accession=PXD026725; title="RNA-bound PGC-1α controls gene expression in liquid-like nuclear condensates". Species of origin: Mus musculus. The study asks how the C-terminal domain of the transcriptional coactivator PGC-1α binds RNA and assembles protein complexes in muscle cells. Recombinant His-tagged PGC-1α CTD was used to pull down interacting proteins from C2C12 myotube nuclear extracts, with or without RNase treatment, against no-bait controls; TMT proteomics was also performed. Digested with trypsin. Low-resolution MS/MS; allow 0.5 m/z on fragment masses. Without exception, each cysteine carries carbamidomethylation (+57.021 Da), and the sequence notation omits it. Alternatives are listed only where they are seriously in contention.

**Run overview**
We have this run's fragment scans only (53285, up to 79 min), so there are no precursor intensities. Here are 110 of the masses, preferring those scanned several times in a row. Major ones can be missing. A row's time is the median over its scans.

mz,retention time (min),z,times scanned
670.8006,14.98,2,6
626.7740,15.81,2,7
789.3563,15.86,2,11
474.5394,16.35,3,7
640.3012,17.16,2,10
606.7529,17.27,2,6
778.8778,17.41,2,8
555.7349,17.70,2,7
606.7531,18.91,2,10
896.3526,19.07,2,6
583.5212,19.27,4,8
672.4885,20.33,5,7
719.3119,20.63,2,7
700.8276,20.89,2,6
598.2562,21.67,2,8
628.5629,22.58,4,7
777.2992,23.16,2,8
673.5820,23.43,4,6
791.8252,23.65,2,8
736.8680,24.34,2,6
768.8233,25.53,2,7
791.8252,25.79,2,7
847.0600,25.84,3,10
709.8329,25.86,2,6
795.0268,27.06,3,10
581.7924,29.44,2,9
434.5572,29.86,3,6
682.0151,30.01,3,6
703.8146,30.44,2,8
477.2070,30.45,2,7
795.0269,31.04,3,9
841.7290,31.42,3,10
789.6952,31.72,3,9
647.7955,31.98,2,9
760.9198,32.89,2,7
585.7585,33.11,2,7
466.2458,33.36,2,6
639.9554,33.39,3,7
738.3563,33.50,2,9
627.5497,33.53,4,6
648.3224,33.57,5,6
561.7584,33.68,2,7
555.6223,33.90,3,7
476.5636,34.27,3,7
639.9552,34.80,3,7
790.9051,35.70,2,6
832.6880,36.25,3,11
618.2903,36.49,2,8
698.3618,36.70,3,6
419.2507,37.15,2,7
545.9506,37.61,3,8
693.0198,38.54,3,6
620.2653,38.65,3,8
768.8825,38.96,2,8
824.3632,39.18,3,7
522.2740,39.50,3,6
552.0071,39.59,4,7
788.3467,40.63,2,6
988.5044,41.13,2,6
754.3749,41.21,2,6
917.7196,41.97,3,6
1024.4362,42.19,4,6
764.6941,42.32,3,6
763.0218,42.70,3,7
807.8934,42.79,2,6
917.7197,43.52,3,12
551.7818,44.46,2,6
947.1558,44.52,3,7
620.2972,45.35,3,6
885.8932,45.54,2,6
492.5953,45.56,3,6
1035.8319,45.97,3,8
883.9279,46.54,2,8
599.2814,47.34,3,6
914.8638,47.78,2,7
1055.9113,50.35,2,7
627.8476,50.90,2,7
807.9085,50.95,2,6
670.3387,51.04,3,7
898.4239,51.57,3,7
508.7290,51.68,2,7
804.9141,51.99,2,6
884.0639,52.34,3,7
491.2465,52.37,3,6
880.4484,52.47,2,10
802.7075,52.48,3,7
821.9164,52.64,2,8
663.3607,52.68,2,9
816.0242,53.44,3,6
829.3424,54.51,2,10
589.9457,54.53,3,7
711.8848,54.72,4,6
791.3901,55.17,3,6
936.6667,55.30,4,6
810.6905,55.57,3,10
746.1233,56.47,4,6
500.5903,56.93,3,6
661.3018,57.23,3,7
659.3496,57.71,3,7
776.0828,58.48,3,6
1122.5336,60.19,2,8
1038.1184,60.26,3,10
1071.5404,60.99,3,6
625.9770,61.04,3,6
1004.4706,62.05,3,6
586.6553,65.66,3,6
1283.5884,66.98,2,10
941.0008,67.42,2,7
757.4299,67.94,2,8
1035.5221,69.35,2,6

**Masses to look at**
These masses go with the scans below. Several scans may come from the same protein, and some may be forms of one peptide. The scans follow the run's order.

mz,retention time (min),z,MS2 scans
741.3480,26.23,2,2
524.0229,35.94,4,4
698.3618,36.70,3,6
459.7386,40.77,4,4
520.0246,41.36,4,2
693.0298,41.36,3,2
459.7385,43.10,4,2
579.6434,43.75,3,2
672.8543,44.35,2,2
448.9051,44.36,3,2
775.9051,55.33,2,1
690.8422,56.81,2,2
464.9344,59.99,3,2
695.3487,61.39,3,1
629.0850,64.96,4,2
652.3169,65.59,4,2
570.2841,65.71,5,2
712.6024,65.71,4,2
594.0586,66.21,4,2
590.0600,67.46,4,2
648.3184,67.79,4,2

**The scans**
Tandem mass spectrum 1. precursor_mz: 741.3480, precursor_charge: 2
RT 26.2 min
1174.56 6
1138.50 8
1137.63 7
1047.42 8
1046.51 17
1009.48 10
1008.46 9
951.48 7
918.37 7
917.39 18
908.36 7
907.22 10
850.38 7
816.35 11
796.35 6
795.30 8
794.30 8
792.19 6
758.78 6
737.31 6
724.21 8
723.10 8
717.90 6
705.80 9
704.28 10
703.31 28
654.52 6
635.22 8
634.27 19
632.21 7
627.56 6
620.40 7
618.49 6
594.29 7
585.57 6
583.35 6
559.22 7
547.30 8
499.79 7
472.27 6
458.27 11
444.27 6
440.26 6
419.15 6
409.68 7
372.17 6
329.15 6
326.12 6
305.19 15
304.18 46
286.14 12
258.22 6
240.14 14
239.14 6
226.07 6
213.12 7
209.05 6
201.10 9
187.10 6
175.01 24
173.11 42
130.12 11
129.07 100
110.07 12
Interpreted peaks: no ion series assigned
Top candidate: no reliable match

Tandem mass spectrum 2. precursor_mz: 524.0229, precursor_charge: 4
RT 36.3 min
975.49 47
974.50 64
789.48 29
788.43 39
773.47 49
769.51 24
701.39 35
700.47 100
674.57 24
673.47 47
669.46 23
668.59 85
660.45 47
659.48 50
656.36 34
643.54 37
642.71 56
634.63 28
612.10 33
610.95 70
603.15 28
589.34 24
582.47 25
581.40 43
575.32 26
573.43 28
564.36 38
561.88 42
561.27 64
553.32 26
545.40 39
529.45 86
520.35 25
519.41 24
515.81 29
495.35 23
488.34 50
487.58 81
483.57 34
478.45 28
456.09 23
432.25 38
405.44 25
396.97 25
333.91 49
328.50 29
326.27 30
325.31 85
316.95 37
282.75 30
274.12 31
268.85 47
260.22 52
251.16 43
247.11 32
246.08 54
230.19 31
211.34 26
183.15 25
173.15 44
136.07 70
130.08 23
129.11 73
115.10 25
Interpreted peaks:
  129.11 y1-H2O or b2²⁺
  136.07 Imm-Y
  405.44 b7²⁺
  432.25 y3
  545.40 y4
  561.27 y9²⁺
  581.40 b5
  642.71 y10²⁺
  673.47 y5
  674.57 y5 iso1
  700.47 y11²⁺
  788.43 y6
  974.50 y8
  975.49 y8 iso1
Top candidate: KKPLNIDYM[Oxidation]GEDQLREK - 99%
From: Troponin T, slow skeletal muscle (Tnnt1, O88346)

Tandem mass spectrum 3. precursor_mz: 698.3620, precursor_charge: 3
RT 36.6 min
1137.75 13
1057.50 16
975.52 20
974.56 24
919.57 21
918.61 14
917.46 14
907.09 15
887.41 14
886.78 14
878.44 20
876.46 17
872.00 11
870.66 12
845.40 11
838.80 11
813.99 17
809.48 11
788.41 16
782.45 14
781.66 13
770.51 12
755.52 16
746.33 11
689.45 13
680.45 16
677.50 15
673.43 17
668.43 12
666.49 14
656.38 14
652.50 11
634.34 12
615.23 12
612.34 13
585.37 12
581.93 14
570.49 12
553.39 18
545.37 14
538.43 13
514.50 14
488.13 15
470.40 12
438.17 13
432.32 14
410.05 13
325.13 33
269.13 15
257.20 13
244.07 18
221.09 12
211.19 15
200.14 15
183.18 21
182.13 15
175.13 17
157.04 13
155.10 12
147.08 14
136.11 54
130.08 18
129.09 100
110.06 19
Same neutral mass as scan 2, in a different charge state and at about the same time. Shared peaks include scan 2's y3, y4, y5, y6 and y8.
Interpreted peaks:
  129.09 y1-H2O or b2²⁺
  136.11 Imm-Y
  147.08 y1
  257.20 b2
  325.13 b8³⁺
  432.32 y3
  488.13 y8²⁺
  545.37 y4
  673.43 y5
  677.50 b6-NH3
  770.51 y6-H2O
  788.41 y6
  809.48 b7
  813.99 y13²⁺
  870.66 y14²⁺
  917.46 y7
  974.56 y8
Top candidate: KKPLNIDYM[Oxidation]GEDQLREK - 99%
From: Troponin T, slow skeletal muscle (Tnnt1, O88346)

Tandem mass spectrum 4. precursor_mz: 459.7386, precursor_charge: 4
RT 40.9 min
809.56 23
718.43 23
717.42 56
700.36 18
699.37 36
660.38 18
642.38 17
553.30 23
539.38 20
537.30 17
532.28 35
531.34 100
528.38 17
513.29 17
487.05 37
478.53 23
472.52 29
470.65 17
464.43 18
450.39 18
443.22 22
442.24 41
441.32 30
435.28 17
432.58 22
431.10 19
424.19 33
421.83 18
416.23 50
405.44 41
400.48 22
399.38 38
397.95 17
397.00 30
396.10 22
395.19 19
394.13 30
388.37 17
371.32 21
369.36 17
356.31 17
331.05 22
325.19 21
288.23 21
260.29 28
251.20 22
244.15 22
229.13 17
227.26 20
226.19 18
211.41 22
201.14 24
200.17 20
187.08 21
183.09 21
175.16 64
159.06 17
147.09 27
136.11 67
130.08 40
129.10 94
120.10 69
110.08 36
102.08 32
Compared with scan 2, the neutral mass is about 257.14 Da lighter. Recurring here: that scan's b7²⁺. Shifted by that mass: that scan's y3 to 175.16 (y1 here), y4 to 288.23 (y2 here), y5 to 416.23 (y3 here), y6 to 531.34 (y4 here), y8 to 717.42 (y6 here).
Interpreted peaks:
  129.10 b2²⁺
  136.11 Imm-Y
  175.16 y1
  288.23 y2
  405.44 b7²⁺
  416.23 y3
  450.39 b4-NH3
  487.05 b8²⁺
  513.29 y4-H2O
  531.34 y4
  532.28 y4 iso1
  642.38 y5-H2O
  660.38 y5
  717.42 y6
  718.43 y6 iso1
  809.56 b7
Top candidate: KKPLNIDYM[Oxidation]GEDQLR - 99%
From: Troponin T, slow skeletal muscle (Tnnt1, O88346)

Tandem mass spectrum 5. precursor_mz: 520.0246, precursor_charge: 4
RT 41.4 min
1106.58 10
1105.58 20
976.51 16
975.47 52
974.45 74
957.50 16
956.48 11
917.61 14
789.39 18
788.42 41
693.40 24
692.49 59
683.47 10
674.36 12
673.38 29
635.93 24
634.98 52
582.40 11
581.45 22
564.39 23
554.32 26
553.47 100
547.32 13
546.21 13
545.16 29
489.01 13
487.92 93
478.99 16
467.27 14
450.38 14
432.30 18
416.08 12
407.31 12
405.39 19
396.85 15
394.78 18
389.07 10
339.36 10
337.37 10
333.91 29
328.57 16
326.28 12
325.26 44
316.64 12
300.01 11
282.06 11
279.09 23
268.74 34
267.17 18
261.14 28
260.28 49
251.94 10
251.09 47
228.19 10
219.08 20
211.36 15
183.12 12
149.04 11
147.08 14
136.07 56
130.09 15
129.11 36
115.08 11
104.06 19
Compared with scan 2, this peptide measures about 15.99 Da lighter. Shared peaks include that scan's b5, b7²⁺, y3, y5, y6 and y8. Moved by the same mass, divided by the ion's charge: that scan's y9²⁺ to 553.47, y10²⁺ to 634.98, y11²⁺ to 692.49.
Interpreted peaks:
  104.06 Imm-M
  129.11 y1-H2O or b2²⁺
  136.07 Imm-Y
  147.08 y1
  337.37 y5²⁺
  394.78 y6²⁺
  405.39 b7²⁺
  432.30 y3
  467.27 b4
  487.92 y8²⁺
  553.47 y9²⁺
  564.39 b5-NH3
  581.45 b5
  582.40 b5 iso1
  634.98 y10²⁺
  673.38 y5
  674.36 y5 iso1
  683.47 y11-H2O²⁺
  692.49 y11²⁺
  788.42 y6
  789.39 y6 iso1
  917.61 y7
  974.45 y8
  975.47 y8 iso1
  1105.58 y9
  1106.58 y9 iso1
Top candidate: KKPLNIDYMGEDQLREK - 99%
From: Troponin T, slow skeletal muscle (Tnnt1, O88346)

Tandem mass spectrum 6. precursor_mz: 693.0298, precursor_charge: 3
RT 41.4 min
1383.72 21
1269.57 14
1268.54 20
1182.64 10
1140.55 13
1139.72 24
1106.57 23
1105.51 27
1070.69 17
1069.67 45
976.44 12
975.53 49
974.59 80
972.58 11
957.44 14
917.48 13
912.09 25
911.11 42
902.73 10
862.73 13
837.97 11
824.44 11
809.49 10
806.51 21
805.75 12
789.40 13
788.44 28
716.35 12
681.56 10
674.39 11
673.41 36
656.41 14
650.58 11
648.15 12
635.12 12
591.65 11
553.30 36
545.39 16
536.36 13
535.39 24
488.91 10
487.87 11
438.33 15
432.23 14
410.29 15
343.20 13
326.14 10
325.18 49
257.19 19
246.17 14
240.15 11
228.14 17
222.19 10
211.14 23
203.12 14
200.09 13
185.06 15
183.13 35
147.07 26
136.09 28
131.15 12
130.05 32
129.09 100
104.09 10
The same neutral mass as scan 5, in a different charge state and at about the same time. The peaks in common include that scan's y5, y6, y7, y8, y8²⁺, y9, y9²⁺ and y10²⁺.
Interpreted peaks:
  104.09 Imm-M
  129.09 y1-H2O or b2²⁺
  136.09 Imm-Y
  147.07 y1
  240.15 b2-NH3
  257.19 b2
  325.18 b8³⁺
  432.23 y3
  487.87 y8²⁺
  545.39 y4
  553.30 y9²⁺
  635.12 y10²⁺
  650.58 y16³⁺
  656.41 y5-NH3
  673.41 y5
  674.39 y5 iso1
  788.44 y6
  789.40 y6 iso1
  805.75 y13²⁺
  809.49 b7
  862.73 y14²⁺
  911.11 y15²⁺
  917.48 y7
  972.58 b8
  974.59 y8
  975.53 y8 iso1
  1105.51 y9
  1106.57 y9 iso1
  1268.54 y10
  1269.57 y10 iso1
  1383.72 y11
Top candidate: KKPLNIDYMGEDQLREK - 99%
From: Troponin T, slow skeletal muscle (Tnnt1, O88346)

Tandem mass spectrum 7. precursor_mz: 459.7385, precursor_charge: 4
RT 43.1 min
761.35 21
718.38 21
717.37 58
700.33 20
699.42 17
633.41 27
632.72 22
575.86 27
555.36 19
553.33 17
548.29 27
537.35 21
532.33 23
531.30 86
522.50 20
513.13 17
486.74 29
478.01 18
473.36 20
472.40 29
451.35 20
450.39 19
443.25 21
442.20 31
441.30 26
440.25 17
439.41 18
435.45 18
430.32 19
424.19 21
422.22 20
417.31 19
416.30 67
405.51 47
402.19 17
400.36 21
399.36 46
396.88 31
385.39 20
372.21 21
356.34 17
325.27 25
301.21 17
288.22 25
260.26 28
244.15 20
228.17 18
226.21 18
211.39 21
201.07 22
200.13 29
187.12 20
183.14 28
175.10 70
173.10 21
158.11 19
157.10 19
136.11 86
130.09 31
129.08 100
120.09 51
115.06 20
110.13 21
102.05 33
The same precursor as scan 4, but 2 min later. Shared peaks include that scan's b2²⁺, b7²⁺, b8²⁺, y1, y2, y3, y4 and y6.
Interpreted peaks:
  129.08 b2²⁺
  136.11 Imm-Y
  157.10 y1-H2O
  175.10 y1
  288.22 y2
  405.51 b7²⁺
  416.30 y3
  417.31 y3 iso1
  486.74 b8²⁺
  531.30 y4
  532.33 y4 iso1
  700.33 y6-NH3
  717.37 y6
  718.38 y6 iso1
Top candidate: KKPLNIDYM[Oxidation]GEDQLR - 99%
From: Troponin T, slow skeletal muscle (Tnnt1, O88346)

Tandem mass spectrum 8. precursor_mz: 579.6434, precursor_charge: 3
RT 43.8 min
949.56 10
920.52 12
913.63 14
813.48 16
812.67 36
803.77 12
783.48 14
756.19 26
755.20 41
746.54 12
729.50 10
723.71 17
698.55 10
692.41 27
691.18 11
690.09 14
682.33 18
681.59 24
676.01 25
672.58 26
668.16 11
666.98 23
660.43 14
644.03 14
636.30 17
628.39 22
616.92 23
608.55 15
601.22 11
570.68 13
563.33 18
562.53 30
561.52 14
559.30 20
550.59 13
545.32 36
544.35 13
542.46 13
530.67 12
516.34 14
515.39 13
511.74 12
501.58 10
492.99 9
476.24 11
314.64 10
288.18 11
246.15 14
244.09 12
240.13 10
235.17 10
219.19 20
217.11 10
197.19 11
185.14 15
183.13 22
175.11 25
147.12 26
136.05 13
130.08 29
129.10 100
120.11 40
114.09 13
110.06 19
Interpreted peaks:
  110.06 Imm-H
  120.11 Imm-F
  129.10 y1-H2O
  136.05 Imm-Y
  147.12 y1
  246.15 y2
  542.46 b5 or b10-H2O²⁺
  608.55 b12²⁺
  636.30 y6
  690.09 b13²⁺ or y13-H2O²⁺
  755.20 y14²⁺
  783.48 y7
  920.52 y8
Top candidate: KVLSNM[Oxidation]GAHFGGYLVK - 99%
From: Troponin T, slow skeletal muscle (Tnnt1, O88346)

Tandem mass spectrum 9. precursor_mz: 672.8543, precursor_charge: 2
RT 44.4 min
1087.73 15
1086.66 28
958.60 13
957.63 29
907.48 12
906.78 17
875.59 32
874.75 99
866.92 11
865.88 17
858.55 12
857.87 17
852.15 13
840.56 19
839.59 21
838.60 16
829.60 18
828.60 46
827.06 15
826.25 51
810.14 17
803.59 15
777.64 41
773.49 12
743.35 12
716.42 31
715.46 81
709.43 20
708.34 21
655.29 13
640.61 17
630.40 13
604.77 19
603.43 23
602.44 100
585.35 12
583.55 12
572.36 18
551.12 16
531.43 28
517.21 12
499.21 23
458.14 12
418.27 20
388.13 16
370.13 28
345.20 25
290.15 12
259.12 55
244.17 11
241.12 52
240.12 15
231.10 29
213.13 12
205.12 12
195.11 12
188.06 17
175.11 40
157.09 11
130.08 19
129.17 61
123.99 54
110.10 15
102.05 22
Interpreted peaks:
  102.05 a1
  157.09 y1-H2O
  175.11 y1
  231.10 a2
  241.12 b2-H2O
  259.12 b2
  290.15 y2
  370.13 b3-H2O
  388.13 b3
  418.27 y3
  499.21 b4-H2O
  517.21 b4
  531.43 y4
  585.35 y5-NH3
  602.44 y5
  603.43 y5 iso1
  630.40 b5
  715.46 y6
  716.42 y6 iso1
  743.35 b6
  828.60 y7
  829.60 y7 iso1
  957.63 y8
  958.60 y8 iso1
  1086.66 y9
  1087.73 y9 iso1
Top candidate: EEEELIALKDR - 99%
From: Troponin T, slow skeletal muscle (Tnnt1, O88346)

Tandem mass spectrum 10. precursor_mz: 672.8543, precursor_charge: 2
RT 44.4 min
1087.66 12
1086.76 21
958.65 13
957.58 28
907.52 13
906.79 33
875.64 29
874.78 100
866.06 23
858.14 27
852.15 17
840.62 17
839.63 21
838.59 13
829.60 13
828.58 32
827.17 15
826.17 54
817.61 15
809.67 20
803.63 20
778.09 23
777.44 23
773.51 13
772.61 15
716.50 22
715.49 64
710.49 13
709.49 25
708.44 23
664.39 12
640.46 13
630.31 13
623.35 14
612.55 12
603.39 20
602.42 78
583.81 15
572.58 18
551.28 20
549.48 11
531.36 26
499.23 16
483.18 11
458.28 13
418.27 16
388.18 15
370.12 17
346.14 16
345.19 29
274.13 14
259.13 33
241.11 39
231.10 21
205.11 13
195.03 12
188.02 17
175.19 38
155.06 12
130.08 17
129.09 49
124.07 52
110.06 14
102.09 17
Same precursor as scan 9 and at about the same time. The peaks in common include scan 9's y1, y3, y4, y5, y6, y7, y8 and y9.
Interpreted peaks:
  102.09 a1
  175.19 y1
  231.10 a2
  241.11 b2-H2O
  259.13 b2
  370.12 b3-H2O
  388.18 b3
  418.27 y3
  499.23 b4-H2O
  531.36 y4
  602.42 y5
  603.39 y5 iso1
  630.31 b5
  715.49 y6
  716.50 y6 iso1
  828.58 y7
  829.60 y7 iso1
  957.58 y8
  958.65 y8 iso1
  1086.76 y9
  1087.66 y9 iso1
Top candidate: EEEELIALKDR - 99%
From: Troponin T, slow skeletal muscle (Tnnt1, O88346)

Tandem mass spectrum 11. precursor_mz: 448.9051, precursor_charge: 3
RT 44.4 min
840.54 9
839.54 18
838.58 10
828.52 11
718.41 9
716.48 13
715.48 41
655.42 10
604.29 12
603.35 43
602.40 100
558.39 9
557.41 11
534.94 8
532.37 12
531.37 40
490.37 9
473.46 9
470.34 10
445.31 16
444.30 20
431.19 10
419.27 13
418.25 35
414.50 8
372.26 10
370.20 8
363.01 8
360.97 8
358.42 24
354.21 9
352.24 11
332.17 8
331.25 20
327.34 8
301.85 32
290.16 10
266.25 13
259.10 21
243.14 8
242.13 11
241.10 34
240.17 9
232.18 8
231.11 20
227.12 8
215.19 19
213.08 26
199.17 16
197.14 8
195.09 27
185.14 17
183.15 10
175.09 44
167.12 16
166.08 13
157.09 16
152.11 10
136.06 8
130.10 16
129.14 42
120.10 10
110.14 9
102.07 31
The same neutral mass as scan 9, in a different charge state and at about the same time. Shared peaks include that scan's b2, y1, y2, y3, y4, y5, y6 and y7.
Interpreted peaks:
  102.07 a1
  157.09 y1-H2O
  175.09 y1
  231.11 a2
  241.10 b2-H2O
  259.10 b2
  290.16 y2
  301.85 y5²⁺
  358.42 y6²⁺
  372.26 b6²⁺
  418.25 y3
  419.27 y3 iso1
  531.37 y4
  532.37 y4 iso1
  602.40 y5
  603.35 y5 iso1
  715.48 y6
  716.48 y6 iso1
  828.52 y7
Top candidate: EEEELIALKDR - 99%
From: Troponin T, slow skeletal muscle (Tnnt1, O88346)

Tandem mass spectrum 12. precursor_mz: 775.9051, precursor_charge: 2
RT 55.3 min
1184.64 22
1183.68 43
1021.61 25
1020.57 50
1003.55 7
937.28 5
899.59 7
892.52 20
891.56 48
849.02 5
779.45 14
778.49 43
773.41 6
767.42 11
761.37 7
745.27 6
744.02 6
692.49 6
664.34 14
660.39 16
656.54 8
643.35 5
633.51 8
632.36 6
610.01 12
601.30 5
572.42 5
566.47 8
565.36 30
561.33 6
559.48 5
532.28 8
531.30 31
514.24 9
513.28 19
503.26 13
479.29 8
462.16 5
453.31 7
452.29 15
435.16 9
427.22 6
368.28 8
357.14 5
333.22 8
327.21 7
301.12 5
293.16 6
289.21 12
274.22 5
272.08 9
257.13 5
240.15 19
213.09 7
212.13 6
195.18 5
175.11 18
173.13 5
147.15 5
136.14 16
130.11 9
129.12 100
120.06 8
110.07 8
Interpreted peaks:
  136.14 Imm-Y
  175.11 y1
  212.13 a2
  240.15 b2
  289.21 y2
  368.28 b3
  435.16 y3-NH3 or b7-H2O²⁺
  452.29 y3
  503.26 a4
  513.28 b4-H2O
  531.30 b4
  532.28 b4 iso1
  565.36 y4
  566.47 y4 iso1
  632.36 a5
  643.35 b5-NH3
  656.54 y10²⁺
  660.39 b5
  664.34 y5
  761.37 y6-NH3
  773.41 b6
  778.49 y6
  779.45 y6 iso1
  891.56 y7
  892.52 y7 iso1
  1003.55 y8-NH3
  1020.57 y8
  1021.61 y8 iso1
  1183.68 y9
  1184.64 y9 iso1
Top candidate: [Gln->pyro-Glu]-QQKYEINVLYNR - 99%
From: Troponin T, slow skeletal muscle (Tnnt1, O88346)

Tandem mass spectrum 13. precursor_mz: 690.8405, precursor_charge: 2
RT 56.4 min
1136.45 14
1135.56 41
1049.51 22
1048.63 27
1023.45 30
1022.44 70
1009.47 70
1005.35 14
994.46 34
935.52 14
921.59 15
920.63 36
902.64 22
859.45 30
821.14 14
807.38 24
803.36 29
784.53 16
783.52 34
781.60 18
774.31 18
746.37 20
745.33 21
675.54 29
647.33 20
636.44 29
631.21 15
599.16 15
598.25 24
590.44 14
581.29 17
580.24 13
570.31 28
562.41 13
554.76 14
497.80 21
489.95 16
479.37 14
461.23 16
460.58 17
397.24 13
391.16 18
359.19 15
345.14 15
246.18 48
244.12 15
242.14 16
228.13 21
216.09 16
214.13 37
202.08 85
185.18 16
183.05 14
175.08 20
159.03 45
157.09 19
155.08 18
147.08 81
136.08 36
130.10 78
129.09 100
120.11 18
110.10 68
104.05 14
Compared with scan 8, this peptide measures about 356.24 Da lighter. Recurring here: scan 8's y1, y2, y6, y7 and y8.
Interpreted peaks:
  104.05 Imm-M
  110.10 Imm-H
  120.11 Imm-F
  129.09 y1-H2O
  136.08 Imm-Y
  147.08 y1
  185.18 b2-NH3
  202.08 b2
  228.13 y2-H2O
  246.18 y2
  359.19 y3
  461.23 b5
  562.41 y5-NH3
  570.31 a6
  580.24 b6-H2O
  581.29 b6-NH3
  590.44 y11²⁺
  598.25 b6
  636.44 y6
  647.33 y12²⁺
  745.33 b7
  783.52 y7
  784.53 y7 iso1
  859.45 b9
  920.63 y8
  921.59 y8 iso1
  1005.35 b10-NH3
  1022.44 b10
  1023.45 b10 iso1
  1048.63 y10
  1049.51 y10 iso1
  1135.56 b11
  1136.45 b11 iso1
Top candidate: SNMGAHFGGYLVK - 99%
From: Troponin T, slow skeletal muscle (Tnnt1, O88346)

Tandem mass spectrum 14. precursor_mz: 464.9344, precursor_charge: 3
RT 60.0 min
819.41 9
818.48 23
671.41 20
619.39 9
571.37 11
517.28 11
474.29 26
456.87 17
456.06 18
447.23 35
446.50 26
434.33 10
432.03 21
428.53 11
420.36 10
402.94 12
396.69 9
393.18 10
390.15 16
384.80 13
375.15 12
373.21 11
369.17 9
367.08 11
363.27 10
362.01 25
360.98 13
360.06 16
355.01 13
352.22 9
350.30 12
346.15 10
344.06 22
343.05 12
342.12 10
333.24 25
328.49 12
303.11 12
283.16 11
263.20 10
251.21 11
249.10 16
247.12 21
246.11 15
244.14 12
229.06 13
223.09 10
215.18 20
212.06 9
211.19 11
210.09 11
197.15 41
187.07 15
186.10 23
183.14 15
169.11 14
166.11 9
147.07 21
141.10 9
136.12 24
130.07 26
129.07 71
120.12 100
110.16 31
Interpreted peaks:
  120.12 Imm-F
  129.07 y1-H2O
  147.07 y1
  215.18 a2
  246.11 y2
  333.24 y3
  390.15 b3 or b7²⁺
  447.23 b4
  517.28 y5
  671.41 y7
  818.48 y8
  819.41 y8 iso1
Top candidate: ELFGKFGPALSVK - 99%
From: Polyadenylate-binding protein 1 (Pabpc1, P29341)

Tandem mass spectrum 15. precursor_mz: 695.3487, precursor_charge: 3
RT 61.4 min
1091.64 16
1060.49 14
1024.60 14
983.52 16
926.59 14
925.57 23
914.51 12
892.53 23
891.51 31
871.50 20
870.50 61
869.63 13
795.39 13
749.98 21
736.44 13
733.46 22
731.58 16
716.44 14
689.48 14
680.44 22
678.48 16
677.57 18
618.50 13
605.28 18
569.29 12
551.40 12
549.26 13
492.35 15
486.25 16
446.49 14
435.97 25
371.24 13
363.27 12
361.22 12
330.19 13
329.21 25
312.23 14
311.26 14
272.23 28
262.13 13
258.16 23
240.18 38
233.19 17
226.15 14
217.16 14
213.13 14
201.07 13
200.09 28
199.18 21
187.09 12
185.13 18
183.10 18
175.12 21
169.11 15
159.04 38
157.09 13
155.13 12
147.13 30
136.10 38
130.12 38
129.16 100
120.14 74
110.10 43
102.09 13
Interpreted peaks:
  102.09 a1
  110.10 Imm-H
  129.16 y1-H2O
  147.13 y1
  159.04 Imm-W
  240.18 b2-H2O
  258.16 b2
  329.21 b3
  363.27 y3
  435.97 y7²⁺
  492.35 y4 or y8²⁺
  551.40 b9²⁺
  569.29 b5-NH3
  605.28 y5
  689.48 precursor-H2O³⁺
  733.46 y6
  749.98 y12²⁺
  870.50 y7
  871.50 y7 iso1
  983.52 y8
Top candidate: EKAQELSEWIHQLESEK - 99%
From: Troponin T, slow skeletal muscle (Tnnt1, O88346)

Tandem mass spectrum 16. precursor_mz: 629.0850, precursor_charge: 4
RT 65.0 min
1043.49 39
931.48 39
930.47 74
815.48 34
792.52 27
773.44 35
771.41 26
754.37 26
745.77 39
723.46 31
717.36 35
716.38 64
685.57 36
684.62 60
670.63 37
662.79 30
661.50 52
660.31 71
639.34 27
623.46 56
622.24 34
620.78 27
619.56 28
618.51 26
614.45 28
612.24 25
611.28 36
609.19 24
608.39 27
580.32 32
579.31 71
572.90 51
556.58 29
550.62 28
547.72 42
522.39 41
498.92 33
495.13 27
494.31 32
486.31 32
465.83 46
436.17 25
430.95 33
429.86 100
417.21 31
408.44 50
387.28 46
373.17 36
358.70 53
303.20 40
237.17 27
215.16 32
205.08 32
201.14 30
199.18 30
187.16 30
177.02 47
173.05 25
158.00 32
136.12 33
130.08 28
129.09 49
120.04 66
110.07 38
Interpreted peaks:
  110.07 Imm-H
  120.04 Imm-F
  129.09 a1
  303.20 y2
  387.28 b6²⁺
  417.21 b3
  579.31 y4
  580.32 y4 iso1
  660.31 b5
  716.38 y5
  717.36 y5 iso1
  773.44 b6
  792.52 b13²⁺
  815.48 y6
  930.47 y7
  931.48 y7 iso1
  1043.49 y8
Top candidate: RMEKDLLELQTLIDVHFEQR - 90%
From: Troponin T, slow skeletal muscle (Tnnt1, O88346)

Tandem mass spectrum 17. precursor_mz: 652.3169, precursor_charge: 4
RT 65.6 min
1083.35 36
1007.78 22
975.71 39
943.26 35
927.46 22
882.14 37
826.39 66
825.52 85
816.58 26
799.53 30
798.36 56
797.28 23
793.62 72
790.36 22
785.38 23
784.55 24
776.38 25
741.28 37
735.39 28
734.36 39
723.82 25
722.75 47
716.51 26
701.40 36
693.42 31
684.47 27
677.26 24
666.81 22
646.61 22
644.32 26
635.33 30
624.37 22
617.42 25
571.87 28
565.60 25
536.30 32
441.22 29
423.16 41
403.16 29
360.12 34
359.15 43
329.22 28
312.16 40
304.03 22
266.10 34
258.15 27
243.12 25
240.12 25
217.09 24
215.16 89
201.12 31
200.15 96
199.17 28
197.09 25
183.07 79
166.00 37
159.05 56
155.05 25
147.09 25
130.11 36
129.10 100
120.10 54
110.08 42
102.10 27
Interpreted peaks:
  110.08 Imm-H
  120.10 Imm-F
  129.10 y1-H2O
  147.09 y1
  159.05 Imm-W
  200.15 b2
  258.15 y2-H2O
  329.22 b3
  423.16 y3
  536.30 y4
  571.87 y9²⁺
  776.38 b13²⁺
  798.36 y6
  799.53 y6 iso1
  825.52 y13²⁺
  882.14 y14²⁺
  1083.35 y17²⁺
Top candidate: AQELSEWIHQLESEKFDLM[Oxidation]EK - 99%
From: Troponin T, slow skeletal muscle (Tnnt1, O88346)

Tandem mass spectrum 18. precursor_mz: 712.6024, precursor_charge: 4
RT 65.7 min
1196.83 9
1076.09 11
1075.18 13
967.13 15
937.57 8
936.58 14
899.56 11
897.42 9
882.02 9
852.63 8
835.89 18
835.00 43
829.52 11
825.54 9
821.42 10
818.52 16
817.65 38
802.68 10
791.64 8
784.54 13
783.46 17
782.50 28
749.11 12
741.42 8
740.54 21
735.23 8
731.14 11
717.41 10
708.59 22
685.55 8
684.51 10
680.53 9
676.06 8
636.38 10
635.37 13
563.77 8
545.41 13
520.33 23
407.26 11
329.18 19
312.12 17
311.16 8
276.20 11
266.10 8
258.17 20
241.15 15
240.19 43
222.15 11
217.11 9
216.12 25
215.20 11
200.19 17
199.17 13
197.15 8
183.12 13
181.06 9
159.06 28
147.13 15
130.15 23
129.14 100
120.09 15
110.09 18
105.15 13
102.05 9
Compared with scan 15, this peptide measures about 763.36 Da heavier. Shared peaks include scan 15's b2, b3 and y1. Moved by the same mass, divided by the ion's charge: that scan's y7²⁺ to 817.65 (y13²⁺ here).
Interpreted peaks:
  102.05 a1
  110.09 Imm-H
  120.09 Imm-F
  129.14 y1-H2O
  147.13 y1
  159.06 Imm-W
  240.19 b2-H2O
  258.17 b2
  276.20 y2
  311.16 b3-H2O
  329.18 b3
  407.26 y3
  520.33 y4
  563.77 y9²⁺
  635.37 y5
  676.06 y11-H2O²⁺
  749.11 y12²⁺
  782.50 y6
  783.46 y6 iso1
  817.65 y13²⁺
  897.42 b8-H2O
  967.13 y15²⁺
  1075.18 y17²⁺
Top candidate: EKAQELSEWIHQLESEKFDLMEK - 99%
From: Troponin T, slow skeletal muscle (Tnnt1, O88346)

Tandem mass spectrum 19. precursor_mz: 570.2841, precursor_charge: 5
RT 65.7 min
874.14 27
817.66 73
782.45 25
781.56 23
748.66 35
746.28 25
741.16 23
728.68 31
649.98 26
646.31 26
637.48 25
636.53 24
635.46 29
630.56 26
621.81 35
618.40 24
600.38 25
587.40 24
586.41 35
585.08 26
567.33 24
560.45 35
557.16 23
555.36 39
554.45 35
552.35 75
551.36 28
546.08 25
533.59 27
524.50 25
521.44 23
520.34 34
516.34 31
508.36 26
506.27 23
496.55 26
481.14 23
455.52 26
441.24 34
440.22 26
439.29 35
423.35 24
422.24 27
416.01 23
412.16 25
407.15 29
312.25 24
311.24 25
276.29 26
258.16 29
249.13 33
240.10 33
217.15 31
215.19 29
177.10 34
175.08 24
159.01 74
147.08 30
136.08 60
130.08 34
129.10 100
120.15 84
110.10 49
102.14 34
Same neutral mass as scan 18, in a different charge state and at about the same time. Shared peaks include scan 18's b2, y1, y2, y3, y4, y5, y6 and y13²⁺.
Interpreted peaks:
  102.14 a1
  110.10 Imm-H
  120.15 Imm-F
  129.10 y1-H2O
  147.08 y1
  159.01 Imm-W
  258.16 b2
  276.29 y2
  311.24 b3-H2O
  407.15 y3
  439.29 b4-H2O
  520.34 y4
  551.36 b9²⁺
  586.41 b5
  618.40 y5-NH3
  635.46 y5
  782.45 y6
  817.66 y13²⁺
  874.14 y14²⁺
Top candidate: EKAQELSEWIHQLESEKFDLMEK - 99%
From: Troponin T, slow skeletal muscle (Tnnt1, O88346)

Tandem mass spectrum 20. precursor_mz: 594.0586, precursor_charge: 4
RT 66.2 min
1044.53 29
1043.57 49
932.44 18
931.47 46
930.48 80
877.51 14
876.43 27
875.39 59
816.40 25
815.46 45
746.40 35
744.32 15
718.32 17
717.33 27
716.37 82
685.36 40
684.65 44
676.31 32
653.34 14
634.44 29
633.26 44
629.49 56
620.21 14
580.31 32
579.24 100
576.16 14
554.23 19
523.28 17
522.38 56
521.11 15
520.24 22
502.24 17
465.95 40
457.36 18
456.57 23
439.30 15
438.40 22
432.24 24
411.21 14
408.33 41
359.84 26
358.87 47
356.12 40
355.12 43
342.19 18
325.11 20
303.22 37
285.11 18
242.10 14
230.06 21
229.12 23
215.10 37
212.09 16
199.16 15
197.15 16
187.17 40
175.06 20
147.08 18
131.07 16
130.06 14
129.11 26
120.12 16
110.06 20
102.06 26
Compared with scan 16, the neutral mass is about 140.11 Da lighter. Recurring here: that scan's y2, y4, y5, y6, y7 and y8. Shifted by that mass: that scan's b5 to 520.24 (b4 here), b6 to 633.26 (b5 here).
Interpreted peaks:
  110.06 Imm-H
  120.12 Imm-F
  175.06 y1
  303.22 y2
  358.87 y5²⁺
  408.33 y6²⁺
  432.24 y3
  438.40 b7²⁺
  465.95 y7²⁺
  502.24 b4-H2O
  520.24 b4
  522.38 y8²⁺
  579.24 y4
  580.31 y4 iso1
  629.49 y10²⁺
  633.26 b5
  716.37 y5
  717.33 y5 iso1
  746.40 b6
  815.46 y6
  816.40 y6 iso1
  875.39 b7
  876.43 b7 iso1
  930.48 y7
  931.47 y7 iso1
  1043.57 y8
  1044.53 y8 iso1
Top candidate: M[Oxidation]EKDLLELQTLIDVHFEQR - 99%
From: Troponin T, slow skeletal muscle (Tnnt1, O88346)

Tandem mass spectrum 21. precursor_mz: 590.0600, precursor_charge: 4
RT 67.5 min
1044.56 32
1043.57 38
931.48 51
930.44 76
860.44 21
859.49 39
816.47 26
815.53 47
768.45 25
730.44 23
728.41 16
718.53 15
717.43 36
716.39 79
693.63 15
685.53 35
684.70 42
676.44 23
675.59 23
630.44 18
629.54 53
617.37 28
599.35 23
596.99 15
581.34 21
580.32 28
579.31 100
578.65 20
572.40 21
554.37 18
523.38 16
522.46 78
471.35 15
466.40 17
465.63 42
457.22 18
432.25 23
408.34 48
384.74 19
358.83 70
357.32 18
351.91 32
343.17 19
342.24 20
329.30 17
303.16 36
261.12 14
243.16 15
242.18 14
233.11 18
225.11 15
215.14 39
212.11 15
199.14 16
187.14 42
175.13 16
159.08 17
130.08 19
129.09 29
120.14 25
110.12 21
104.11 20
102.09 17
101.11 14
Against scan 20, this peptide measures about 15.99 Da lighter. Shared peaks include scan 20's y5, y5²⁺, y6, y6²⁺, y7, y8, y8²⁺ and y10²⁺. Shifted by that mass: scan 20's b5 to 617.37, b6 to 730.44, b7 to 859.49.
Interpreted peaks:
  104.11 Imm-M
  110.12 Imm-H
  120.14 Imm-F
  175.13 y1
  233.11 a2
  243.16 b2-H2O
  261.12 b2
  303.16 y2
  358.83 y5²⁺
  408.34 y6²⁺
  432.25 y3
  522.46 y8²⁺
  579.31 y4
  580.32 y4 iso1
  599.35 b5-H2O
  617.37 b5
  629.54 y10²⁺
  693.63 y11²⁺
  716.39 y5
  717.43 y5 iso1
  730.44 b6
  815.53 y6
  816.47 y6 iso1
  859.49 b7
  860.44 b7 iso1
  930.44 y7
  931.48 y7 iso1
  1043.57 y8
Top candidate: MEKDLLELQTLIDVHFEQR - 99%
From: Troponin T, slow skeletal muscle (Tnnt1, O88346)

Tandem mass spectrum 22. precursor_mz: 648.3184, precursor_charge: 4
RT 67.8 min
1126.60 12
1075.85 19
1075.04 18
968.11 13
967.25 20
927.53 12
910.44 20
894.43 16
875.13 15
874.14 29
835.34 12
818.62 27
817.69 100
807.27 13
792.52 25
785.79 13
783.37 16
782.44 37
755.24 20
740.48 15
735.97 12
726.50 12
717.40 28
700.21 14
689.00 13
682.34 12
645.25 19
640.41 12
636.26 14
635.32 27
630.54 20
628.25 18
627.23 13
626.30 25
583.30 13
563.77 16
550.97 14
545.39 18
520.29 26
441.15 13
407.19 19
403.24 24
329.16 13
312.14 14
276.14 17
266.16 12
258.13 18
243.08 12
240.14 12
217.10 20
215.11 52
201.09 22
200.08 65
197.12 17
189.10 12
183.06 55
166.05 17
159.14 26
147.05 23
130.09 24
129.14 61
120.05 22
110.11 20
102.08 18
Relative to scan 17, this peptide measures about 15.99 Da lighter. The peaks in common include that scan's b2, b3 and y1. Shifted by that mass, divided by the ion's charge: that scan's y3 to 407.19, y4 to 520.29, y6 to 782.44, y9²⁺ to 563.77, y13²⁺ to 817.69.
Interpreted peaks:
  110.11 Imm-H
  120.05 Imm-F
  129.14 y1-H2O
  147.05 y1
  159.14 Imm-W
  183.06 b2-NH3
  200.08 b2
  258.13 y2-H2O
  276.14 y2
  312.14 b3-NH3
  329.16 b3
  407.19 y3
  520.29 y4
  563.77 y9²⁺
  583.30 y14³⁺
  628.25 y10²⁺
  635.32 y5
  636.26 y5 iso1
  782.44 y6
  783.37 y6 iso1
  817.69 y13²⁺
  874.14 y14²⁺
  910.44 y7
  967.25 y15²⁺
  1075.04 y17²⁺
  1126.60 y9
Top candidate: AQELSEWIHQLESEKFDLMEK - 99%
From: Troponin T, slow skeletal muscle (Tnnt1, O88346)

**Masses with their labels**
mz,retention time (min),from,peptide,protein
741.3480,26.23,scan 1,unknown,-
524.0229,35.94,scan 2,KKPLNIDYM[Oxidation]GEDQLREK,Tnnt1
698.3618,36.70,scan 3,KKPLNIDYM[Oxidation]GEDQLREK,Tnnt1
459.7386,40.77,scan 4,KKPLNIDYM[Oxidation]GEDQLR,Tnnt1
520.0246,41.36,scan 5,KKPLNIDYMGEDQLREK,Tnnt1
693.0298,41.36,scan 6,KKPLNIDYMGEDQLREK,Tnnt1
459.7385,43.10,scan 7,KKPLNIDYM[Oxidation]GEDQLR,Tnnt1
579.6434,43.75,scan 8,KVLSNM[Oxidation]GAHFGGYLVK,Tnnt1
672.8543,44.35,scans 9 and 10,EEEELIALKDR,Tnnt1
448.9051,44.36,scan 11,EEEELIALKDR,Tnnt1
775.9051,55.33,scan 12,[Gln->pyro-Glu]-QQKYEINVLYNR,Tnnt1
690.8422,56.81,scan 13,SNMGAHFGGYLVK,Tnnt1
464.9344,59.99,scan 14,ELFGKFGPALSVK,Pabpc1
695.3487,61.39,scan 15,EKAQELSEWIHQLESEK,Tnnt1
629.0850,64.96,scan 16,RMEKDLLELQTLIDVHFEQR,Tnnt1
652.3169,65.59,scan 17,AQELSEWIHQLESEKFDLM[Oxidation]EK,Tnnt1
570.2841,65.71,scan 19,EKAQELSEWIHQLESEKFDLMEK,Tnnt1
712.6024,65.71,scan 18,EKAQELSEWIHQLESEKFDLMEK,Tnnt1
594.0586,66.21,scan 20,M[Oxidation]EKDLLELQTLIDVHFEQR,Tnnt1
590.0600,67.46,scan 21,MEKDLLELQTLIDVHFEQR,Tnnt1
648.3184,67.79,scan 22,AQELSEWIHQLESEKFDLMEK,Tnnt1

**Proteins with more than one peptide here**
- Scans 2, 3, 4, 5, 6, 7, 8, 9, 10, 11, 12, 13, 15, 16, 17, 18, 19, 20, 21 and 22: 11 peptides of Troponin T, slow skeletal muscle (Tnnt1, O88346). These scans cover residues 70-89, 92-102, 152-167, 190-227 and 230-241 of its 262 residues.